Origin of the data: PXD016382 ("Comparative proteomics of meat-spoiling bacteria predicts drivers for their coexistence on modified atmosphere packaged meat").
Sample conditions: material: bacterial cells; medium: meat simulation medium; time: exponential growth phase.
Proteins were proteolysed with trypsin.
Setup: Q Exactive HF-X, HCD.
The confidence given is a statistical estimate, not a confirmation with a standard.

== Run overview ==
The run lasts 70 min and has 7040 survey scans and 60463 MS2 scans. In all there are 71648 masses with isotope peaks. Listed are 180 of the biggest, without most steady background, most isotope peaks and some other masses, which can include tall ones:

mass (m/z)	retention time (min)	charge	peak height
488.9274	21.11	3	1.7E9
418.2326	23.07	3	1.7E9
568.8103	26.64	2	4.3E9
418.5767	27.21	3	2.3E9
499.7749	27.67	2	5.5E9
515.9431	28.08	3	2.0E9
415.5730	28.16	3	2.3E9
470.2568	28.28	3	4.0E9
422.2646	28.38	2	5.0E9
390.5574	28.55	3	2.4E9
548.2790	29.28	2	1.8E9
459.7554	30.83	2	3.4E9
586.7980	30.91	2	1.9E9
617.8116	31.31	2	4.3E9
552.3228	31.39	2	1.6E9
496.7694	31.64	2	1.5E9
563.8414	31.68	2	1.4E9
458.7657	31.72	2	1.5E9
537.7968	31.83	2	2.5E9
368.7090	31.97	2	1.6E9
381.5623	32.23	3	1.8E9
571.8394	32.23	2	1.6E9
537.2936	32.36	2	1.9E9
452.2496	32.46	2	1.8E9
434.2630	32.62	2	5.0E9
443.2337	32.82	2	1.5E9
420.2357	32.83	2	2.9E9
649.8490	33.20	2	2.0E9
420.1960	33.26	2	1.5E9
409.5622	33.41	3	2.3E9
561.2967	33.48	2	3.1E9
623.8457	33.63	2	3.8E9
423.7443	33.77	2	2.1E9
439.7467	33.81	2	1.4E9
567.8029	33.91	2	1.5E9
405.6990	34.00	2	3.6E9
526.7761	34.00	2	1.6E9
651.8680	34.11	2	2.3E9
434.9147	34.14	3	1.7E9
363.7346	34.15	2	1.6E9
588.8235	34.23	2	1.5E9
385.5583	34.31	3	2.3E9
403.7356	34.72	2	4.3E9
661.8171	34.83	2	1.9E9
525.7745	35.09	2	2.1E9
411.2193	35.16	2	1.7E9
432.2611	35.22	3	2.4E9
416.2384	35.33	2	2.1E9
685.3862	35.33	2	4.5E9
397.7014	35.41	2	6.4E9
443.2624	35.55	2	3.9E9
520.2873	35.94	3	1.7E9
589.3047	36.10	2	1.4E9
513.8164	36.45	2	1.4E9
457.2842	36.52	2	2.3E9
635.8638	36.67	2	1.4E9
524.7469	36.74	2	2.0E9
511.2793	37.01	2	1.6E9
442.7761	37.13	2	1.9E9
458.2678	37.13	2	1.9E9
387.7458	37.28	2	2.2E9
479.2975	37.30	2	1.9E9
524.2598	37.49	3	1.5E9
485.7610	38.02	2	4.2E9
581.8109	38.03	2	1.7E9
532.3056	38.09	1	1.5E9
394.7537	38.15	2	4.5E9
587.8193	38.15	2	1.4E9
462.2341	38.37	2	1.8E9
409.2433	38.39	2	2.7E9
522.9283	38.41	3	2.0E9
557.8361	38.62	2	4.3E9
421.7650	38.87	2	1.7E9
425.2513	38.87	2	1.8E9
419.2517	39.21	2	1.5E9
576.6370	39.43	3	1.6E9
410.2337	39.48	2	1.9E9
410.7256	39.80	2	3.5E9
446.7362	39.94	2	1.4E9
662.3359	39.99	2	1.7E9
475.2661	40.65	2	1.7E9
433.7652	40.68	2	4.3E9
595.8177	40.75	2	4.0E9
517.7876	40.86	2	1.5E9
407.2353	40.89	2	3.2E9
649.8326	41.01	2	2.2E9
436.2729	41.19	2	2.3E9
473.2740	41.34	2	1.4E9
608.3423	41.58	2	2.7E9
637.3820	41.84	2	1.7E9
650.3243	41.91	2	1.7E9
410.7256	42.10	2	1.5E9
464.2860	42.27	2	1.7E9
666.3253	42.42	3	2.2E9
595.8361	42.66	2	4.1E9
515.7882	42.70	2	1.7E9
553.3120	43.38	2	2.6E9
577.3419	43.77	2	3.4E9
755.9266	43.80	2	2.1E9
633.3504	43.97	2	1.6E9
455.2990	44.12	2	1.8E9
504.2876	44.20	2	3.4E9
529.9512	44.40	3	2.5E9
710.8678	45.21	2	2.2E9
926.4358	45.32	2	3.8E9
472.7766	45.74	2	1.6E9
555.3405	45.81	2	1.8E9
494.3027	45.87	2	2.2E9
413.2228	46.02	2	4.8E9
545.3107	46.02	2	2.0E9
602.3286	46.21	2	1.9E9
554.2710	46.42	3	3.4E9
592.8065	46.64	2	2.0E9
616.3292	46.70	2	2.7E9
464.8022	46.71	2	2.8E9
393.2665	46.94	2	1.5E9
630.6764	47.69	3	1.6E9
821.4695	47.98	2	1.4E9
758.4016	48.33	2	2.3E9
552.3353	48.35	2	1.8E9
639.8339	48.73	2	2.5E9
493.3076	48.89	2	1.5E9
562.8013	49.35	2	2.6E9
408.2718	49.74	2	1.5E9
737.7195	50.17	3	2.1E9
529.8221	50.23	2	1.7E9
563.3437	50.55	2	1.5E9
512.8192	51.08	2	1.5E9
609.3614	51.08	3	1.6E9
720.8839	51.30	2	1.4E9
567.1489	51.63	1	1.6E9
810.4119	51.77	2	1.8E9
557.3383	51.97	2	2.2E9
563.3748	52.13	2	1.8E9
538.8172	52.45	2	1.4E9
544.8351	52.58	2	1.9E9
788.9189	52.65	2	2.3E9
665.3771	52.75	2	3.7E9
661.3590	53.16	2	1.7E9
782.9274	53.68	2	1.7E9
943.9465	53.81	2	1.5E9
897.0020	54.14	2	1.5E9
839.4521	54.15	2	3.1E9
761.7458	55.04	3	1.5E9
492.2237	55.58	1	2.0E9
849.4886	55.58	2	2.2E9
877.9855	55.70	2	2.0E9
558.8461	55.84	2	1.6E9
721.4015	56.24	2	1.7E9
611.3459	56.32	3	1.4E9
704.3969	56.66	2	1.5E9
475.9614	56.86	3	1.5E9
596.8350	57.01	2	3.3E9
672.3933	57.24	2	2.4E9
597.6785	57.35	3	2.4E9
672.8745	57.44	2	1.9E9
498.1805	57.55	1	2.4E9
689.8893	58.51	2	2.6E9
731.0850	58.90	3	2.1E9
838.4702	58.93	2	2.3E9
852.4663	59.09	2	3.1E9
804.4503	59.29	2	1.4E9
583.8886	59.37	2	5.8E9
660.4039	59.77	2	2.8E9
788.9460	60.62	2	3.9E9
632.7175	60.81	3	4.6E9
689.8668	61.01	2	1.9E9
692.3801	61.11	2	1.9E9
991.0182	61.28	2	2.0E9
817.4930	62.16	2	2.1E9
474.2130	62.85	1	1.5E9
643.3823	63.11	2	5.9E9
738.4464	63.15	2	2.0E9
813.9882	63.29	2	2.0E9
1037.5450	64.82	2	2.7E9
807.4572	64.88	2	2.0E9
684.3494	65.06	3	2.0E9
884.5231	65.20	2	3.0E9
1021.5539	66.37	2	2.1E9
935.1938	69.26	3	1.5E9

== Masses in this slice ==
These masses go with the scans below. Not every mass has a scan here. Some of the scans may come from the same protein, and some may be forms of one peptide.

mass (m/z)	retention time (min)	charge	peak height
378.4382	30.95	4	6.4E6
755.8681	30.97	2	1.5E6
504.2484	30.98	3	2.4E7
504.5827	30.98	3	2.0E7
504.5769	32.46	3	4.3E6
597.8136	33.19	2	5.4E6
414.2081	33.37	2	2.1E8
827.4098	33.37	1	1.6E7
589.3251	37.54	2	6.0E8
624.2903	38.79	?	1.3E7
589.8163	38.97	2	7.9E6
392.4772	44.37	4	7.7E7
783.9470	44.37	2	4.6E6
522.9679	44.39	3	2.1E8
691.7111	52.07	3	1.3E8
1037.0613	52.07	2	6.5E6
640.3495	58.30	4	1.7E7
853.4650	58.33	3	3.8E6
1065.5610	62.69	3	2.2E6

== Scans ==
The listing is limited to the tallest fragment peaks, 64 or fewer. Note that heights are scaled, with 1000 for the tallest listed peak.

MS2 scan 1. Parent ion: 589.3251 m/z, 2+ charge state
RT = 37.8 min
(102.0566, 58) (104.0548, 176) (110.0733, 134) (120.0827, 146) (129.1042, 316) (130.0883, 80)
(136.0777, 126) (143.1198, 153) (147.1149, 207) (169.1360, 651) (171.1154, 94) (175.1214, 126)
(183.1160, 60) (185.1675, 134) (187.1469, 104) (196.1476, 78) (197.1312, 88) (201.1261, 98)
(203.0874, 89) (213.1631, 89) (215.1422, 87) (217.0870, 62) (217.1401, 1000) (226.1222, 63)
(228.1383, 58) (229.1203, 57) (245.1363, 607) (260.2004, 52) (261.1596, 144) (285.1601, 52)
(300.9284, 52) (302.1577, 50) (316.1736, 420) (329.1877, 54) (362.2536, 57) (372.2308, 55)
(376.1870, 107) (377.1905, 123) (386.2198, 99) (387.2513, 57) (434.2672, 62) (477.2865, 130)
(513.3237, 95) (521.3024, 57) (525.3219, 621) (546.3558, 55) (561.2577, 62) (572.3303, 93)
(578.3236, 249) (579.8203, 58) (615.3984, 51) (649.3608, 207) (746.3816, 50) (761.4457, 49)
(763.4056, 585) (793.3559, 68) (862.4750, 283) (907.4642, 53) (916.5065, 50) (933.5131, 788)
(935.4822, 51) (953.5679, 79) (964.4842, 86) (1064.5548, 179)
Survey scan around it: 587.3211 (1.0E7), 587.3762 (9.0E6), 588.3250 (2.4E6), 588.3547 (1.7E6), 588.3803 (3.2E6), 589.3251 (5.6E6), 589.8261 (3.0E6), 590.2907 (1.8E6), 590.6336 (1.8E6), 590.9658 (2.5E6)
First choice: IMAVNAGSSSLK, near certain
Protein: Acetate kinase (ackA, A0A1D2LLN0)
Explained peaks: a2 217.1401 | y10 933.5131 | b2 245.1363 | y8 763.4056 | b3 316.1736 | y1-H2O 129.1042 | y9 862.4750 | y6 578.3236 | y7 649.3608 | y1 147.1149 | y11 1064.5548 | imm(M) 104.0548 | internal-AV-CO 143.1198 | internal-SL 201.1261 | internal-AV 171.1154 | internal-MA 203.0874 | y1-NH3 130.0883 | y4 434.2672 | internal-SL-H2O 183.1160 | y5 521.3024 | y2 260.2004 | internal-AVN 285.1601 | y8-NH3 746.3816 | internal-MAV 302.1577

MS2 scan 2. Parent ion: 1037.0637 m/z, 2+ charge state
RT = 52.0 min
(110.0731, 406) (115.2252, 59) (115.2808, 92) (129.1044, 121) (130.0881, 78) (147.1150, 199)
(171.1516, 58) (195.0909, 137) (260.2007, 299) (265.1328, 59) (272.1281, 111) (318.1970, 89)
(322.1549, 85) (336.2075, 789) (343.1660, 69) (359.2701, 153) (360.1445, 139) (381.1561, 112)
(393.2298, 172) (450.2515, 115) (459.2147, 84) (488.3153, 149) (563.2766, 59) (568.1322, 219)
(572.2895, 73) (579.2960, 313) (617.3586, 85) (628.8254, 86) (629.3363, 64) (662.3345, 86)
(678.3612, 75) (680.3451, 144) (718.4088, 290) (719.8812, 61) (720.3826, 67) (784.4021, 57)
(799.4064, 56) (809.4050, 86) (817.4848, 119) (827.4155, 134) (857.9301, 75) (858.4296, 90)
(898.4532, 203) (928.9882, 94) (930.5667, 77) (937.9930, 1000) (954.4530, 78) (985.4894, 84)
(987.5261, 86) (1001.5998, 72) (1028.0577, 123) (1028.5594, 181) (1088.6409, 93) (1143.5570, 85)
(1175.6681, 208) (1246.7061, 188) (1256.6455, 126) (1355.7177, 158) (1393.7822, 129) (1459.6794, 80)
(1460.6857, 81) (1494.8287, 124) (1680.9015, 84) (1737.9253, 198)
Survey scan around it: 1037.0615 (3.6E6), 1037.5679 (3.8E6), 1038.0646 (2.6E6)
First choice: VVHGGETFASSALVTEEVLK, near certain
Protein: Acetate kinase (ackA, A0A1D2LLN0)
Explained peaks: y18(2+) 937.9930 | b3 336.2075 | imm(H) 110.0731 | b6 579.2960 | y2 260.2007 | y6 718.4088 | y11 1175.6681 | b9 898.4532 | y1 147.1150 | y17 1737.9253 | y12 1246.7061 | precursor-H2O(2+) M+1 1028.5594 | b4 393.2298 | b14 1355.7177 | y3 359.2701 | y4 488.3153 | b7 680.3451 | internal-TEE 360.1445 | internal-HG 195.0909 | b8 827.4155 | y13 1393.7822 | b13 1256.6455 | y14 1494.8287 | precursor-H2O(2+) 1028.0577 | y1-H2O 129.1044 | y7 817.4848 | b5 450.2515 | internal-HGGE 381.1561 | y18-H2O(2+) 928.9882 | y10 1088.6409 | b17(2+) M+1 858.4296 | b3-H2O 318.1970 | b13(2+) 628.8254 | y19(2+) 987.5261 | b7-H2O 662.3345 | b8-H2O 809.4050 | b12 1143.5570 | y5 617.3586 | b10 985.4894 | internal-VTEE 459.2147 | y16 1680.9015 | y1-NH3 130.0881 | y8 930.5667 | b14(2+) 678.3612 | b17(2+) 857.9301 | y9 1001.5998 | b15-H2O(2+) M+1 720.3826 | b15-H2O(2+) 719.8812 | b12-H2O(2+) 563.2766 | a2 171.1516 | b16-H2O(2+) 784.4021

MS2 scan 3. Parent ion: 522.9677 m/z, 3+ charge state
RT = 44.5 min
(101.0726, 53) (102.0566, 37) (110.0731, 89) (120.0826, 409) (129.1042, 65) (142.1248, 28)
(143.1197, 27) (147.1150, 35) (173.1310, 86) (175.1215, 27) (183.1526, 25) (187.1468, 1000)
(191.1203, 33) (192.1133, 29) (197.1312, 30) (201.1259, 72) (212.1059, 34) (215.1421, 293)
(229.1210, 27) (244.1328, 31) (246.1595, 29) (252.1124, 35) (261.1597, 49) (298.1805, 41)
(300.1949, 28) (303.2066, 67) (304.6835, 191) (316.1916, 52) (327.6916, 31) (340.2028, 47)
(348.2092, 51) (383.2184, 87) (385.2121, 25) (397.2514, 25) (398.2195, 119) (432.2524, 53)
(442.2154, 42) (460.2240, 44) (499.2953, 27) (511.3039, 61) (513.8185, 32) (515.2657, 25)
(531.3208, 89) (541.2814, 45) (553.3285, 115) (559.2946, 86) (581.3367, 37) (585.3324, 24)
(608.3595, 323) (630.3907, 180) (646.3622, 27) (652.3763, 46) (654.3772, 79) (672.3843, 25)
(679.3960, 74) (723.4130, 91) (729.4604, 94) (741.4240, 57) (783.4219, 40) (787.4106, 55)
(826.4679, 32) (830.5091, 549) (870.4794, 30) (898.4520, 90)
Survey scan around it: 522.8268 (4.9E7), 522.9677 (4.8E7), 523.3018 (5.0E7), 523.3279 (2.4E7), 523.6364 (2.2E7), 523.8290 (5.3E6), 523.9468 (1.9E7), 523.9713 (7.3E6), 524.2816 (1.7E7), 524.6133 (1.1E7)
First choice: EIDKLAAFAPLHNK, near certain
Protein: Acetate kinase (ackA, A0A1D2LLN0)
Explained peaks: imm(F) 120.0826 | y5 608.3595 | a2 215.1421 | y5(2+) 304.6835 | y3 398.2195 | b7-H2O 723.4130 | imm(H) 110.0731 | y6 679.3960 | y1-H2O 129.1042 | y4 511.3039 | b7 741.4240 | internal-PLH 348.2092 | y2 261.1597 | y6(2+) 340.2028 | b6-H2O 652.3763 | a1 102.0566 | b5-H2O 581.3367 | y1 147.1150 | y7 826.4679 | y2-NH3 244.1328 | b8-H2O 870.4794
Looks chimeric with: TITVVVEGVK (2+), giving y3 303.2066 | b3 316.1916 | y4 432.2524 | y5 531.3208 | y6 630.3907 | y7 729.4604 | y8 830.5091

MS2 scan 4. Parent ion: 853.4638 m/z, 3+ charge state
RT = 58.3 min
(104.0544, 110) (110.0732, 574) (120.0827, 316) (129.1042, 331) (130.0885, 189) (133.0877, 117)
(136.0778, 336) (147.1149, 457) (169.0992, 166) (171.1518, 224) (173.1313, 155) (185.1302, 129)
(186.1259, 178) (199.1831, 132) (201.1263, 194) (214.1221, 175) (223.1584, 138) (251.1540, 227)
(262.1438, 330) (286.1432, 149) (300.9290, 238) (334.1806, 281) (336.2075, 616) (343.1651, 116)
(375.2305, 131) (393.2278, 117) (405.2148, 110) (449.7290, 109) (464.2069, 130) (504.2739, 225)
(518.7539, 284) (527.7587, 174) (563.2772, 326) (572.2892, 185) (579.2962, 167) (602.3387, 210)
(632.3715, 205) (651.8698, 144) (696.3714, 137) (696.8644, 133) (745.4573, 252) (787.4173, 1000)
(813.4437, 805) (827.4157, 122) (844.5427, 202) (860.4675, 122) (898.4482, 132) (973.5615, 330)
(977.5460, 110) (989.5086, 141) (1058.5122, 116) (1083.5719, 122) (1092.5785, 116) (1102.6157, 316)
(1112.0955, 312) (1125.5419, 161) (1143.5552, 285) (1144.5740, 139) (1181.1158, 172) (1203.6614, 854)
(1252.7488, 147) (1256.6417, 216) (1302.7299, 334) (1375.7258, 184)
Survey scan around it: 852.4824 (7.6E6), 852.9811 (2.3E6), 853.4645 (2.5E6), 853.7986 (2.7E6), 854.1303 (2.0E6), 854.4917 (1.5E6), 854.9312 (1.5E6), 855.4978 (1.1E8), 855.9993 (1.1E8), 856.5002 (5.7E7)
Against scan 2, the neutral mass is about 485.26 Da heavier. Shared peaks include scan 2's b3, b4, b6, b8, b9, b12, b13 and y1. Shifted by that mass: that scan's y2 to 745.4573 (y6 here), y4 to 973.5615 (y8 here), y5 to 1102.6157 (y9 here), y6 to 1203.6614 (y10 here), y7 to 1302.7299 (y11 here).
First choice: VVHGGETFASSALVTEEVLKEIDK, near certain
Protein: Acetate kinase (ackA, A0A1D2LLN0)
Explained peaks: y22(3+) 787.4173 | y10 1203.6614 | b3 336.2075 | imm(H) 110.0732 | y1 147.1149 | y11 1302.7299 | y1-H2O 129.1042 | y2 262.1438 | y8 973.5615 | b12-H2O(2+) 563.2772 | y9 1102.6157 | imm(F) 120.0827 | y21(2+) 1112.0955 | b12 1143.5552 | y6 745.4573 | y4 504.2739 | a2 171.1518 | b13 1256.6417 | y10(2+) 602.3387 | y5 632.3715 | internal-VT 201.1263 | y1-NH3 130.0885 | b12(2+) 572.2892 | b11-H2O(2+) 527.7587 | b6 579.2962 | b12-H2O 1125.5419 | internal-VT-CO 173.1313 | y11(2+) 651.8698 | b9 898.4482 | y3 375.2305 | internal-AL 185.1302 | y20(2+) 1083.5719 | b8 827.4157 | b4 393.2278 | b21(2+) 1092.5785 | b9(2+) 449.7290

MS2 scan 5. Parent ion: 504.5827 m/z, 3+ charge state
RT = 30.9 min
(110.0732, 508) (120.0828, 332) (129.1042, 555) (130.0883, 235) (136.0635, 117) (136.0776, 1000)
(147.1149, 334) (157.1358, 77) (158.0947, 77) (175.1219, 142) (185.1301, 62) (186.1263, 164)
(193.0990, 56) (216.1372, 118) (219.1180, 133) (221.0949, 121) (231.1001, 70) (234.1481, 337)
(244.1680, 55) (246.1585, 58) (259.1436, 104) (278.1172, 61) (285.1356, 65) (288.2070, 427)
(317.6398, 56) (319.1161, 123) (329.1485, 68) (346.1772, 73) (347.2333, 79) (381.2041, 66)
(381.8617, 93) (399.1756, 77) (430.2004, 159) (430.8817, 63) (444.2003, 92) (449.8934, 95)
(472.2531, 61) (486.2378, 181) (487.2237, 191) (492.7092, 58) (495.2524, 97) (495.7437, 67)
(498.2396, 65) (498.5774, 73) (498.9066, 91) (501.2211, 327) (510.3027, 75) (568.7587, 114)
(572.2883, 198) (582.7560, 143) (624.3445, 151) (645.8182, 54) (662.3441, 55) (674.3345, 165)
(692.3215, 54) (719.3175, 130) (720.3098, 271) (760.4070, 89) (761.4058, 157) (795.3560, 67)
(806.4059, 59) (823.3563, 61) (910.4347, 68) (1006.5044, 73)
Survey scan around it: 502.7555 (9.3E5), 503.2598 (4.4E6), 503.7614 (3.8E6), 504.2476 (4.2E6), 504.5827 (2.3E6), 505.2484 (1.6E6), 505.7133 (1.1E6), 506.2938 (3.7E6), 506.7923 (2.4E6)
First choice: YGFHGTSHNYISK via the M+1 peak, near certain
Protein: Acetate kinase (ackA, A0A1D2LLN0)
Explained peaks: imm(Y) 136.0776 | y1-H2O 129.1042 | imm(H) 110.0732 | y2 234.1481 | y1 147.1149 | imm(F) 120.0828 | b9(2+) 501.2211 | y1-NH3 130.0883 | y10(2+) 572.2883 | y12(2+) 674.3345 | y6 761.4058 | y5 624.3445 | b10(2+) 582.7560 | b2 221.0949 | y2-H2O 216.1372 | y12(3+) 449.8934 | y10(3+) 381.8617 | b8(2+) 444.2003 | y3 347.2333 | y4 510.3027 | precursor-NH3(3+) 498.5774 | y9 1006.5044 | y6(2+) 381.2041 | precursor-H2O(3+) 498.2396 | y11(3+) 430.8817 | internal-NY 278.1172 | b9-NH3(2+) 492.7092 | a2 193.0990 | y11(2+) 645.8182

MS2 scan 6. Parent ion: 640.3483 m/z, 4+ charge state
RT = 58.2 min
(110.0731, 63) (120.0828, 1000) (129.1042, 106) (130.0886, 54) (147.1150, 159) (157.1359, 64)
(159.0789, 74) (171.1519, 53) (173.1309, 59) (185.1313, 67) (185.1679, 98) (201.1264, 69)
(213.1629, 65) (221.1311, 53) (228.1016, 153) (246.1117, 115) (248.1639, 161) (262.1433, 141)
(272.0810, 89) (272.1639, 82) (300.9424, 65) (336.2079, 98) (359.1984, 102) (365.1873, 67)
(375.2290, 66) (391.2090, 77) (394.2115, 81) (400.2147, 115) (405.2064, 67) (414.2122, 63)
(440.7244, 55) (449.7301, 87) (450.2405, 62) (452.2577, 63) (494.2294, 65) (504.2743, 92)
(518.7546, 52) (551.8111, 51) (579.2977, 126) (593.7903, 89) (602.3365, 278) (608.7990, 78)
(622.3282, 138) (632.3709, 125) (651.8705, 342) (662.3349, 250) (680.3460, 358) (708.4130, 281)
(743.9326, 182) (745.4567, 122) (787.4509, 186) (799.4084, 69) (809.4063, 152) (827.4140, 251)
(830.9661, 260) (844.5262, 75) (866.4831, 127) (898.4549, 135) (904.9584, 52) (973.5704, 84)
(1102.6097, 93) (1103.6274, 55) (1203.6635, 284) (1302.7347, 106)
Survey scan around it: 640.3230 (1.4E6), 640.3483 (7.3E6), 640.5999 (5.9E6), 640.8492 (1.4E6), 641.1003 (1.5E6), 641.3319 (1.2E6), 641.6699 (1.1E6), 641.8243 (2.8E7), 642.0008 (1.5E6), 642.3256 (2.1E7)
Same neutral mass as scan 4, in a different charge state and at about the same time. The peaks in common include scan 4's y5, y6, y8, y9, y10, y10(2+), y11 and y11(2+).
First choice: VVHGGETFASSALVTEEVLKEIDK, near certain
Protein: Acetate kinase (ackA, A0A1D2LLN0)
Explained peaks: imm(F) 120.0828 | b7 680.3460 | y11(2+) 651.8705 | y10 1203.6635 | y12(2+) 708.4130 | y10(2+) 602.3365 | y15(2+) 830.9661 | b8 827.4140 | b7-H2O 662.3349 | y14(2+) 787.4509 | y13(2+) 743.9326 | y1 147.1150 | internal-ASS-H2O 228.1016 | b8-H2O 809.4063 | y2 262.1433 | b9 898.4549 | y16(2+) 866.4831 | b6 579.2977 | y5 632.3709 | y6 745.4567 | internal-ASS 246.1117 | y11 1302.7347 | y1-H2O 129.1042 | internal-SSAL 359.1984 | internal-LV-CO 185.1679 | b3 336.2079 | y9 1102.6097 | y4 504.2743 | b9(2+) 449.7301 | y8 973.5704 | internal-SAL 272.1639 | y7 844.5262 | internal-AS 159.0789 | internal-VT 201.1264 | internal-AL 185.1313 | b8-H2O(2+) 405.2064 | y3 375.2290 | internal-LV 213.1629 | internal-AL-CO 157.1359 | imm(H) 110.0731 | b8(2+) 414.2122 | internal-VT-CO 173.1309 | b9-H2O(2+) 440.7244 | y1-NH3 130.0886 | a2 171.1519 | y9(2+) 551.8111

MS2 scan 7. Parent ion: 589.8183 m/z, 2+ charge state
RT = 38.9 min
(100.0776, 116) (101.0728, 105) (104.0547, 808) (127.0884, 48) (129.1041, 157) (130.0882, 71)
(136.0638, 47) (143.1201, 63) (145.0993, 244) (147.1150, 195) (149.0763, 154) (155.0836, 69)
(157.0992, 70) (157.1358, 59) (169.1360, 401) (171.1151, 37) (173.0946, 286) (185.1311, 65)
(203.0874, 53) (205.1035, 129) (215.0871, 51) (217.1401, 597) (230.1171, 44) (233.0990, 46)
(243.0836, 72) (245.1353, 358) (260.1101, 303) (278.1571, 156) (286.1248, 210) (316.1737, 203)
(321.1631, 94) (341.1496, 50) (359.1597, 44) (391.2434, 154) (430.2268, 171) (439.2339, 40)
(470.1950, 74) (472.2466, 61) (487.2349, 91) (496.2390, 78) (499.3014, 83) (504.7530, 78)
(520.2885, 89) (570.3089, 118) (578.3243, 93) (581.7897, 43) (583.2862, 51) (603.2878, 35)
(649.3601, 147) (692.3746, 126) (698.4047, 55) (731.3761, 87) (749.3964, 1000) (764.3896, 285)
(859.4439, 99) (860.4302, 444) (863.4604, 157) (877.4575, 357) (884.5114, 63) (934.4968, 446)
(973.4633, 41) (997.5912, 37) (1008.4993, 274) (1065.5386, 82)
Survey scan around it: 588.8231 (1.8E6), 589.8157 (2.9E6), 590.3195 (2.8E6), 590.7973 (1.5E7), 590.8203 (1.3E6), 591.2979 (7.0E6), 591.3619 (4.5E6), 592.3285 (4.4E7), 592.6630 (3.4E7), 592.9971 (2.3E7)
Against scan 1, this peptide measures about 0.99 Da heavier. Shared peaks include that scan's b2, b3, y1, y6 and y7. Shifted by that mass: that scan's y8 to 764.3896, y9 to 863.4604, y10 to 934.4968, y11 to 1065.5386.
First choice: IMAVN[+0.9840]AGSSSLK, near certain
Protein: Acetate kinase (ackA, A0A1D2LLN0)
Explained peaks: imm(M) 104.0547 | a2 217.1401 | y10 934.4968 | b2 245.1353 | y8 764.3896 | b3 316.1737 | y1 147.1150 | y1-H2O 129.1041 | y9 863.4604 | y7 649.3601 | y6 578.3243 | y11 1065.5386 | y1-NH3 130.0882

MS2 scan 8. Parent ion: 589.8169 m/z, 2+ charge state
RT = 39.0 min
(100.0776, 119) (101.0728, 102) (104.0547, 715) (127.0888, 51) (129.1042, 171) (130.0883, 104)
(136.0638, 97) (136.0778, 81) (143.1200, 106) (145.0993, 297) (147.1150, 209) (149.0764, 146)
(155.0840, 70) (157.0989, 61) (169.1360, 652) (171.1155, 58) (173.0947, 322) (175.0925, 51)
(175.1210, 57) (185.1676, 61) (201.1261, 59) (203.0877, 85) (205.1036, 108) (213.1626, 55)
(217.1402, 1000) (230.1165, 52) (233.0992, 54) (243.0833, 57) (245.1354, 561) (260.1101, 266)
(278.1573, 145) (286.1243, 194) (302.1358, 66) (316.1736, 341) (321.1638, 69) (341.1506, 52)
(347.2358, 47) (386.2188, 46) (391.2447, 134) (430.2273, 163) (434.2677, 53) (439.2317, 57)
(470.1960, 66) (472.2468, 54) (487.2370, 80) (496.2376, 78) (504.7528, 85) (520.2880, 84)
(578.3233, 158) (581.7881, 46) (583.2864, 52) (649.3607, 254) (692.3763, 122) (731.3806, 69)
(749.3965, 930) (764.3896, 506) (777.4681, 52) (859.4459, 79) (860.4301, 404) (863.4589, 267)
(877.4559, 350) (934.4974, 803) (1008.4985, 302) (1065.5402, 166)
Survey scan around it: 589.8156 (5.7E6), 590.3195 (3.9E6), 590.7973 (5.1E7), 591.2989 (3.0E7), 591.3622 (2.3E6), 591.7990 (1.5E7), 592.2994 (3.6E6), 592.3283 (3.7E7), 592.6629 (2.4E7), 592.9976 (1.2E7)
The same precursor as scan 7 and at about the same time. Recurring here: scan 7's b3, y1, y6, y7, y8, y9, y10 and y11.
First choice: IMAVN[+0.9840]AGSSSLK, near certain
Protein: Acetate kinase (ackA, A0A1D2LLN0)
Explained peaks: a2 217.1402 | y10 934.4974 | imm(M) 104.0547 | b2 245.1354 | y8 764.3896 | b3 316.1736 | y9 863.4589 | y7 649.3607 | y1 147.1150 | y1-H2O 129.1042 | y11 1065.5402 | y6 578.3233 | internal-AV-CO 143.1200 | y1-NH3 130.0883 | internal-MA 203.0877 | internal-SL 201.1261 | internal-AV 171.1155 | y4 434.2677 | internal-MA-CO 175.0925 | y3 347.2358

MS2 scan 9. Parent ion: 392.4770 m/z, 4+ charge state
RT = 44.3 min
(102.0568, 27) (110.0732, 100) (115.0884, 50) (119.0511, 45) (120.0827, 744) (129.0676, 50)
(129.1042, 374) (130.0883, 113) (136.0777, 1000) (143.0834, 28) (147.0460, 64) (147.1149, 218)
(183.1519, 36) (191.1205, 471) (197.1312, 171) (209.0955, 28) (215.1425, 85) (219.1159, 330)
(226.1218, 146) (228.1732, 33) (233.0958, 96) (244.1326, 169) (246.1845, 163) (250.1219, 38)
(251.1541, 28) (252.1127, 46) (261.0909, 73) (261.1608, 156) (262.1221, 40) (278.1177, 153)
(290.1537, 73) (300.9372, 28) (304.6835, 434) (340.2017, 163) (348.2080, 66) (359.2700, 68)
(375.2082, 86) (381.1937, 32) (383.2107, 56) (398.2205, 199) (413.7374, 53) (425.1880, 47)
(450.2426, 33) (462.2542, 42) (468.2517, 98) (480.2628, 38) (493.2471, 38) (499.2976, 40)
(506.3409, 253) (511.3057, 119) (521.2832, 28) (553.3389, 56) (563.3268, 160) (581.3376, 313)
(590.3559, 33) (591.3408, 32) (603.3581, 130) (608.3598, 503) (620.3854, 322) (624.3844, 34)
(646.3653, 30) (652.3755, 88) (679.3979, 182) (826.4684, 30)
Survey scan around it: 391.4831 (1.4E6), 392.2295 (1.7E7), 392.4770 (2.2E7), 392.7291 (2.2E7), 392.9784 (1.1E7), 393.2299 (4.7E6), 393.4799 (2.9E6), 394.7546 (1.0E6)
Same neutral mass as scan 3, at another charge and at about the same time. Shared peaks include scan 3's y2, y3, y4, y5, y5(2+), y6, y6(2+) and y7.
First choice: EIDKLAAFAPLHNK, near certain
Protein: Acetate kinase (ackA, A0A1D2LLN0)
Explained peaks: imm(F) 120.0827 | y5 608.3598 | internal-AF-CO 191.1205 | y5(2+) 304.6835 | y1-H2O 129.1042 | internal-AF 219.1159 | b5-H2O 581.3376 | y1 147.1149 | y3 398.2205 | y6 679.3979 | y2-NH3 244.1326 | y6(2+) 340.2017 | y2 261.1608 | y4 511.3057 | y1-NH3 130.0883 | imm(H) 110.0732 | b4-H2O 468.2517 | b6-H2O 652.3755 | a2 215.1425 | internal-AAF 290.1537 | internal-PLH 348.2080 | y7(2+) 413.7374 | internal-AA-CO 115.0884 | internal-HN 252.1127 | internal-PLHN 462.2542 | y3-NH3 381.1937 | y7 826.4684 | internal-AA 143.0834 | internal-LH 251.1541 | a1 102.0568

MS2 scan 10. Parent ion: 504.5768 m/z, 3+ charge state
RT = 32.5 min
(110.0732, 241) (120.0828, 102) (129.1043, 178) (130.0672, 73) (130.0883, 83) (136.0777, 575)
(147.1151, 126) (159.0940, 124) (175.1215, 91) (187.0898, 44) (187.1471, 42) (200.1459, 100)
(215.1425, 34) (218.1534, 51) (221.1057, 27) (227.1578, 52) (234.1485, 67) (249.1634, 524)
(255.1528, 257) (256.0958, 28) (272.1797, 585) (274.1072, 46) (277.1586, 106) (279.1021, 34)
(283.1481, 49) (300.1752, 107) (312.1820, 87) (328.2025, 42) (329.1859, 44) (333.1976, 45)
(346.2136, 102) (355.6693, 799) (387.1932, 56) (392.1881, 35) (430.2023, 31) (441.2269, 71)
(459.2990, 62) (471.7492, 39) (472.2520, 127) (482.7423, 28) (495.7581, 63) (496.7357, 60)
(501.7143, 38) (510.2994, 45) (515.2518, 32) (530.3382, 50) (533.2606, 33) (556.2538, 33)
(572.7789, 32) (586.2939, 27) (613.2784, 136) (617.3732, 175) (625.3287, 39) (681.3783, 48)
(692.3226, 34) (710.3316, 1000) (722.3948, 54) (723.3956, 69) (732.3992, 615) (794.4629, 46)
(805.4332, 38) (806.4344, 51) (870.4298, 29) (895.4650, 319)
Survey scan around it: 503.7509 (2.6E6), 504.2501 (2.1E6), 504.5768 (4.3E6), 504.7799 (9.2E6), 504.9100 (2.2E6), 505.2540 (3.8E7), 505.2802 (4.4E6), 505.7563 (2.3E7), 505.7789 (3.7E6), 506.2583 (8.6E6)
First choice: YGFHGTSHN[+0.9840]YISK, likely
Protein: Acetate kinase (ackA, A0A1D2LLN0), if the peptide is right
Explained peaks: imm(Y) 136.0777 | imm(H) 110.0732 | y1-H2O 129.1043 | y1 147.1151 | imm(F) 120.0828 | y1-NH3 130.0883 | y2 234.1485 | y4 510.2994 | y5 625.3287 | b9(2+) 501.7143 | y10(2+) 572.7789

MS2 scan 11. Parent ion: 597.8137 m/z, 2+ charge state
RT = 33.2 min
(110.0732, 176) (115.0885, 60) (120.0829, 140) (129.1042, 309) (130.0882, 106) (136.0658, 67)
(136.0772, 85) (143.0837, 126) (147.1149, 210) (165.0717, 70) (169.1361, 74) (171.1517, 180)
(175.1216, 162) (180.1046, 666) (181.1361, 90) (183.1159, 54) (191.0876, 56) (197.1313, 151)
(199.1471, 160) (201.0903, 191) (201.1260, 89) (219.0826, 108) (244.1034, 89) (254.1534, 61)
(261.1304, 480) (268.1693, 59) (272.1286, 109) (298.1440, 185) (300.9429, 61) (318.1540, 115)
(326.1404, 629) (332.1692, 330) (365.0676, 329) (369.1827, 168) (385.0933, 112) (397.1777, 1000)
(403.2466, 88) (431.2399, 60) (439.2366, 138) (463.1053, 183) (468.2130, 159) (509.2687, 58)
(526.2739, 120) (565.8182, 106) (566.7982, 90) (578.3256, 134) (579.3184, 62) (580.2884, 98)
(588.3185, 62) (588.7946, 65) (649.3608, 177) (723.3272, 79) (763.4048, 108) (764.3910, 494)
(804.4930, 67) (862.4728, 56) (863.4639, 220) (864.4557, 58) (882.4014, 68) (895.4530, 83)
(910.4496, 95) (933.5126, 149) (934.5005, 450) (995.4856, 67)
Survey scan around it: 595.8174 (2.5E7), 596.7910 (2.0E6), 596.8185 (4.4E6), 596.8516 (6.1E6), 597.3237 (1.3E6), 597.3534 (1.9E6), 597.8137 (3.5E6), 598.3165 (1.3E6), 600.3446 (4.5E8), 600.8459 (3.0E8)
Against scan 7, the neutral mass is about 15.99 Da heavier. Recurring here: that scan's y1, y6, y7, y8, y9 and y10. Moved by the same mass: that scan's b2 to 261.1304, b3 to 332.1692.
First choice: IM[+15.9949]AVN[+0.9840]AGSSSLK, near certain
Protein: Acetate kinase (ackA, A0A1D2LLN0)
Explained peaks: y8 764.3910 | b2 261.1304 | y10 934.5005 | b3 332.1692 | y1-H2O 129.1042 | y9 863.4639 | y1 147.1149 | y7 649.3608 | b2-CH4SO 197.1313 | y6 578.3256 | internal-M[+15.9949]AV 318.1540 | y1-NH3 130.0882 | precursor-CH4SO(2+) 565.8182 | a4 403.2466 | b4 431.2399 | b3-CH4SO 268.1693

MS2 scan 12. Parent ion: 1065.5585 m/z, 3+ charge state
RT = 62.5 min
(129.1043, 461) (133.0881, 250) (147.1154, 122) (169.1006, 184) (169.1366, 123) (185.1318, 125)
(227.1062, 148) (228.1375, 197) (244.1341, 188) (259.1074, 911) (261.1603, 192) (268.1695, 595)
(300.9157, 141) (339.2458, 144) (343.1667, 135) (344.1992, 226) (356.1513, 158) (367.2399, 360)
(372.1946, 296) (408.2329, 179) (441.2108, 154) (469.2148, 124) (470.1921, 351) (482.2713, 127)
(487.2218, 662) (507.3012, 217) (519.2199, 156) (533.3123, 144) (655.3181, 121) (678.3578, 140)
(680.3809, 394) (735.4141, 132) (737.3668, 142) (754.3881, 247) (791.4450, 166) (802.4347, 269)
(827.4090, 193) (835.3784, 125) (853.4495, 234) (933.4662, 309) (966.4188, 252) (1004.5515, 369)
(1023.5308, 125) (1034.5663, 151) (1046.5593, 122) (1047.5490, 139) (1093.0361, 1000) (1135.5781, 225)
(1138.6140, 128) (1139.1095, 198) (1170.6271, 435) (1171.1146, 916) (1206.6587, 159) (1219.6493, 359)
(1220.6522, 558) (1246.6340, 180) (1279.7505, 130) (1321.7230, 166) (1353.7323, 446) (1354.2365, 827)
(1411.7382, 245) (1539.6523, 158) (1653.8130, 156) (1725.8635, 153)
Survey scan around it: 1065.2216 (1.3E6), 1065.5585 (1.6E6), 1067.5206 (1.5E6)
First choice: SGNLDPAVVPYLM[+15.9949]EKEN[+0.9840]LTAAEVIDVFNK via the M+1 peak, likely; else SGNLDPAVVPYLM[+15.9949]EKENLTAAEVIDVFNK via the M+2 peak, long shot
Protein: Acetate kinase (ackA, A0A1D2LLN0)
Explained peaks under the best match: y20(2+) 1171.1146 | b3 259.1074 | y24(2+) 1354.2365 | b5 487.2218 | internal-PAV 268.1695 | y21(2+) 1220.6522 | y1-H2O 129.1043 | internal-PAVV 367.2399 | b5-NH3 470.1921 | b4 372.1946 | b8 754.3881 | y25(2+) 1411.7382 | b9 853.4495 | a4 344.1992 | y4 507.3012 | y20-CH4SO(2+) 1139.1095 | y2 261.1603 | y2-NH3 244.1341 | y3 408.2329 | y11 1206.6587 | y9 1034.5663 | b8-NH3 737.3668 | internal-NLD 343.1667 | y6 735.4141 | y8(2+) 482.2713 | b5-H2O 469.2148 | y1 147.1154 | b7 655.3181

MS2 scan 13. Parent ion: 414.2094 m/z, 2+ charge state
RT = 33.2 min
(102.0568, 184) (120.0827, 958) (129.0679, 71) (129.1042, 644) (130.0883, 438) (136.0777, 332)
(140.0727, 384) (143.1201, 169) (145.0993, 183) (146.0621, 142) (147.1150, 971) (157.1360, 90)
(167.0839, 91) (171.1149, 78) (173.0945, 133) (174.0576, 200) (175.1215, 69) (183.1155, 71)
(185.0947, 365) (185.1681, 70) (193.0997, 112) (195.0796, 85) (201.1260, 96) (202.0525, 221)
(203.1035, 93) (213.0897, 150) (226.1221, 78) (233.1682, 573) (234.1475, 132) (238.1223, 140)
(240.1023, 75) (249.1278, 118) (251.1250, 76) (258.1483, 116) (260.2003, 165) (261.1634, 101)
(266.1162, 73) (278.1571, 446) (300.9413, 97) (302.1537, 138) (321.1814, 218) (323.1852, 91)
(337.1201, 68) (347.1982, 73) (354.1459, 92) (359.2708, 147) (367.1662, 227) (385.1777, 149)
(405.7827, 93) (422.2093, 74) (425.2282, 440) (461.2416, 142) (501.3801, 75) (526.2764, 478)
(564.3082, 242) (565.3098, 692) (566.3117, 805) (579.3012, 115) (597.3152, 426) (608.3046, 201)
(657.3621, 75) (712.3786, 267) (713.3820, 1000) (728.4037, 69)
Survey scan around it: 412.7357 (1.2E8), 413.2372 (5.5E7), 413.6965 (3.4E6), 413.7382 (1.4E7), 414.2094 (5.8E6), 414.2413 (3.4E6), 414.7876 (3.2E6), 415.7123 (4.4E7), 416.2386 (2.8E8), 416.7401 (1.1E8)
First choice: ETATFMK, very likely
Protein: Acetate kinase (ackA, A0A1D2LLN0)
Explained peaks: y1 147.1150 | imm(F) 120.0827 | y1-H2O 129.1042 | y4 526.2764 | y2 278.1571 | y3 425.2282 | y1-NH3 130.0883 | y5 597.3152 | a1 102.0568 | b2-H2O 213.0897 | b4-H2O 385.1777 | y5-H2O 579.3012 | a2 203.1035

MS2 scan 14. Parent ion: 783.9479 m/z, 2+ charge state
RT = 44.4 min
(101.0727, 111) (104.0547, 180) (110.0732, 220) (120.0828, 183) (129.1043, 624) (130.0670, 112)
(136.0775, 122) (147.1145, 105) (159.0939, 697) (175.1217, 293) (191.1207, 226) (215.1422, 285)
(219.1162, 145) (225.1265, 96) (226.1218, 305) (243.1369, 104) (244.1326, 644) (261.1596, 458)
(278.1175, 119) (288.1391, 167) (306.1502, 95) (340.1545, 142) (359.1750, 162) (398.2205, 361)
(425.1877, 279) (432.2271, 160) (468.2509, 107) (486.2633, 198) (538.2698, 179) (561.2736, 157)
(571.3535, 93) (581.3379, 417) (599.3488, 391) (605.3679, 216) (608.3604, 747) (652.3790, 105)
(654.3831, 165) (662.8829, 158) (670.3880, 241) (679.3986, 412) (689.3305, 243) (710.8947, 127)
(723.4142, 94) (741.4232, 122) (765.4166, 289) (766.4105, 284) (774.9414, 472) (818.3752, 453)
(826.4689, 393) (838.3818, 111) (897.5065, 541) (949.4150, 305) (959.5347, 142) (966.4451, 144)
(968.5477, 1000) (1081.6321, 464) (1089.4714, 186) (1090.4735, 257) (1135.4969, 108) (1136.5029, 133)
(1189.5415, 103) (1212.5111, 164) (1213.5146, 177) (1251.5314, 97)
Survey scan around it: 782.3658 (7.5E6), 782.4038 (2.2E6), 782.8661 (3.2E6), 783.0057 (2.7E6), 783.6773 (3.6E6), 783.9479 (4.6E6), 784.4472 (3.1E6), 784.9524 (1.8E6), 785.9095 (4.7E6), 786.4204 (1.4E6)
The same neutral mass as scan 3, in a different charge state and at about the same time. The peaks in common include that scan's b7, y1, y2, y3, y5, y6 and y7.
First choice: EIDKLAAFAPLHNK, near certain
Protein: Acetate kinase (ackA, A0A1D2LLN0)
Explained peaks: y9 968.5477 | y5 608.3604 | y2-NH3 244.1326 | y1-H2O 129.1043 | y8 897.5065 | precursor-H2O(2+) 774.9414 | y10 1081.6321 | y2 261.1596 | b5-H2O 581.3379 | y6 679.3986 | y7 826.4689 | b5 599.3488 | y3 398.2205 | a2 215.1422 | b6 670.3880 | internal-AF-CO 191.1207 | imm(H) 110.0732 | y11(2+) 605.3679 | b4 486.2633 | imm(F) 120.0828 | y12(2+) 662.8829 | internal-AF 219.1162 | b3-H2O 340.1545 | b9 959.5347 | b13(2+) 710.8947 | b7 741.4232 | b4-H2O 468.2509 | b6-H2O 652.3790 | y1 147.1145 | b2 243.1369 | b2-H2O 225.1265 | b7-H2O 723.4142 | a5 571.3535
Looks chimeric with: IGETHDGGAQMDWMEQEQER (3+), giving y1 175.1217 | y3 432.2271 | b5 538.2698 | y4 561.2736 | y5 689.3305 | y6 818.3752 | b9 838.3818 | y7 949.4150 | b10 966.4451 | y8 1135.4969 | b12 1212.5111

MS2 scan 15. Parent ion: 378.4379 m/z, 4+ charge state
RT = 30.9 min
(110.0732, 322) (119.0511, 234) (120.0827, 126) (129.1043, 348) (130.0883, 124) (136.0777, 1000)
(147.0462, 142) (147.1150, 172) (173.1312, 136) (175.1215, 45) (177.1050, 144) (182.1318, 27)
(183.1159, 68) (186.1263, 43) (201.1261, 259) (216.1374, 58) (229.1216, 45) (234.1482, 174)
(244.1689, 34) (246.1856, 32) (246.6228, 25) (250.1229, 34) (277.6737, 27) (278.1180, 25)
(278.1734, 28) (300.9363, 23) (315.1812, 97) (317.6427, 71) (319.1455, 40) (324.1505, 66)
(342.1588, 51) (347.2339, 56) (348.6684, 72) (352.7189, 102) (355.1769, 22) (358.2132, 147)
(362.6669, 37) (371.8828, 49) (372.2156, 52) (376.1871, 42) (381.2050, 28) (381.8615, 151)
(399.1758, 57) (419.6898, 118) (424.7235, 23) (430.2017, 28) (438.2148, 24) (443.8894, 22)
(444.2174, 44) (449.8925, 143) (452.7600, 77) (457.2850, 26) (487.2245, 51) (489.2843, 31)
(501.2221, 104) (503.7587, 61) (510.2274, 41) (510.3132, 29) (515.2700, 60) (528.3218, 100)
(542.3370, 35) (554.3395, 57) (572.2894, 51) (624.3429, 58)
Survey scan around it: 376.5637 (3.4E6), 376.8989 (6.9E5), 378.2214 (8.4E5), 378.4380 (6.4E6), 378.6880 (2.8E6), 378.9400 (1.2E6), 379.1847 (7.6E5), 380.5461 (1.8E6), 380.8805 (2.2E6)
First choice: YGFHGTSHNYISK, near certain
Protein: Acetate kinase (ackA, A0A1D2LLN0)
Explained peaks: imm(Y) 136.0777 | y1-H2O 129.1043 | imm(H) 110.0732 | internal-IS 201.1261 | y2 234.1482 | y1 147.1150 | y10(3+) 381.8615 | y12(3+) 449.8925 | internal-IS-CO 173.1312 | imm(F) 120.0827 | y1-NH3 130.0883 | b9(2+) 501.2221 | internal-IS-H2O 183.1159 | y9(2+) 503.7587 | y5 624.3429 | y2-H2O 216.1374 | y3 347.2339 | internal-GFH 342.1588 | y10(2+) 572.2894 | internal-NY-CO 250.1229 | y6(2+) 381.2050 | internal-NY 278.1180 | y7(2+) 424.7235

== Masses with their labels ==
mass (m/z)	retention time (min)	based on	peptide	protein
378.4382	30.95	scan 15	YGFHGTSHNYISK	ackA
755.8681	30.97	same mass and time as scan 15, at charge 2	YGFHGTSHNYISK	ackA
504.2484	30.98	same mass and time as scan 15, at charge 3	YGFHGTSHNYISK	ackA
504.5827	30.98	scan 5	YGFHGTSHNYISK via the M+1 peak	ackA
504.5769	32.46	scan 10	YGFHGTSHN[+0.9840]YISK (uncertain)	ackA, if the peptide is right
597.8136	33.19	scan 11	IM[+15.9949]AVN[+0.9840]AGSSSLK	ackA
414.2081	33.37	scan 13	ETATFMK	ackA
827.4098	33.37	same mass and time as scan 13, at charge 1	ETATFMK	ackA
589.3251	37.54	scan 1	IMAVNAGSSSLK	ackA
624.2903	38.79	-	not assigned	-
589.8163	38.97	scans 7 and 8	IMAVN[+0.9840]AGSSSLK	ackA
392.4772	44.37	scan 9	EIDKLAAFAPLHNK	ackA
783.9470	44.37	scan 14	EIDKLAAFAPLHNK	ackA
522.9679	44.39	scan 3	EIDKLAAFAPLHNK	ackA
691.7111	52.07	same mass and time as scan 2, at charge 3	VVHGGETFASSALVTEEVLK	ackA
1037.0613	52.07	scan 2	VVHGGETFASSALVTEEVLK	ackA
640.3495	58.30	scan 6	VVHGGETFASSALVTEEVLKEIDK	ackA
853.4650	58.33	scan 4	VVHGGETFASSALVTEEVLKEIDK	ackA
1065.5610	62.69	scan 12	SGNLDPAVVPYLM[+15.9949]EKEN[+0.9840]LTAAEVIDVFNK via the M+1 peak (uncertain)	ackA

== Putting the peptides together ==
- Scans 1, 2, 3, 4, 5, 6, 7, 8, 9, 11, 12, 13, 14 and 15: 7 peptides of Acetate kinase (ackA, A0A1D2LLN0). These scans cover residues 4-15, 91-124, 176-195 and 241-269 of its 401 residues. Scan 10 may belong here too.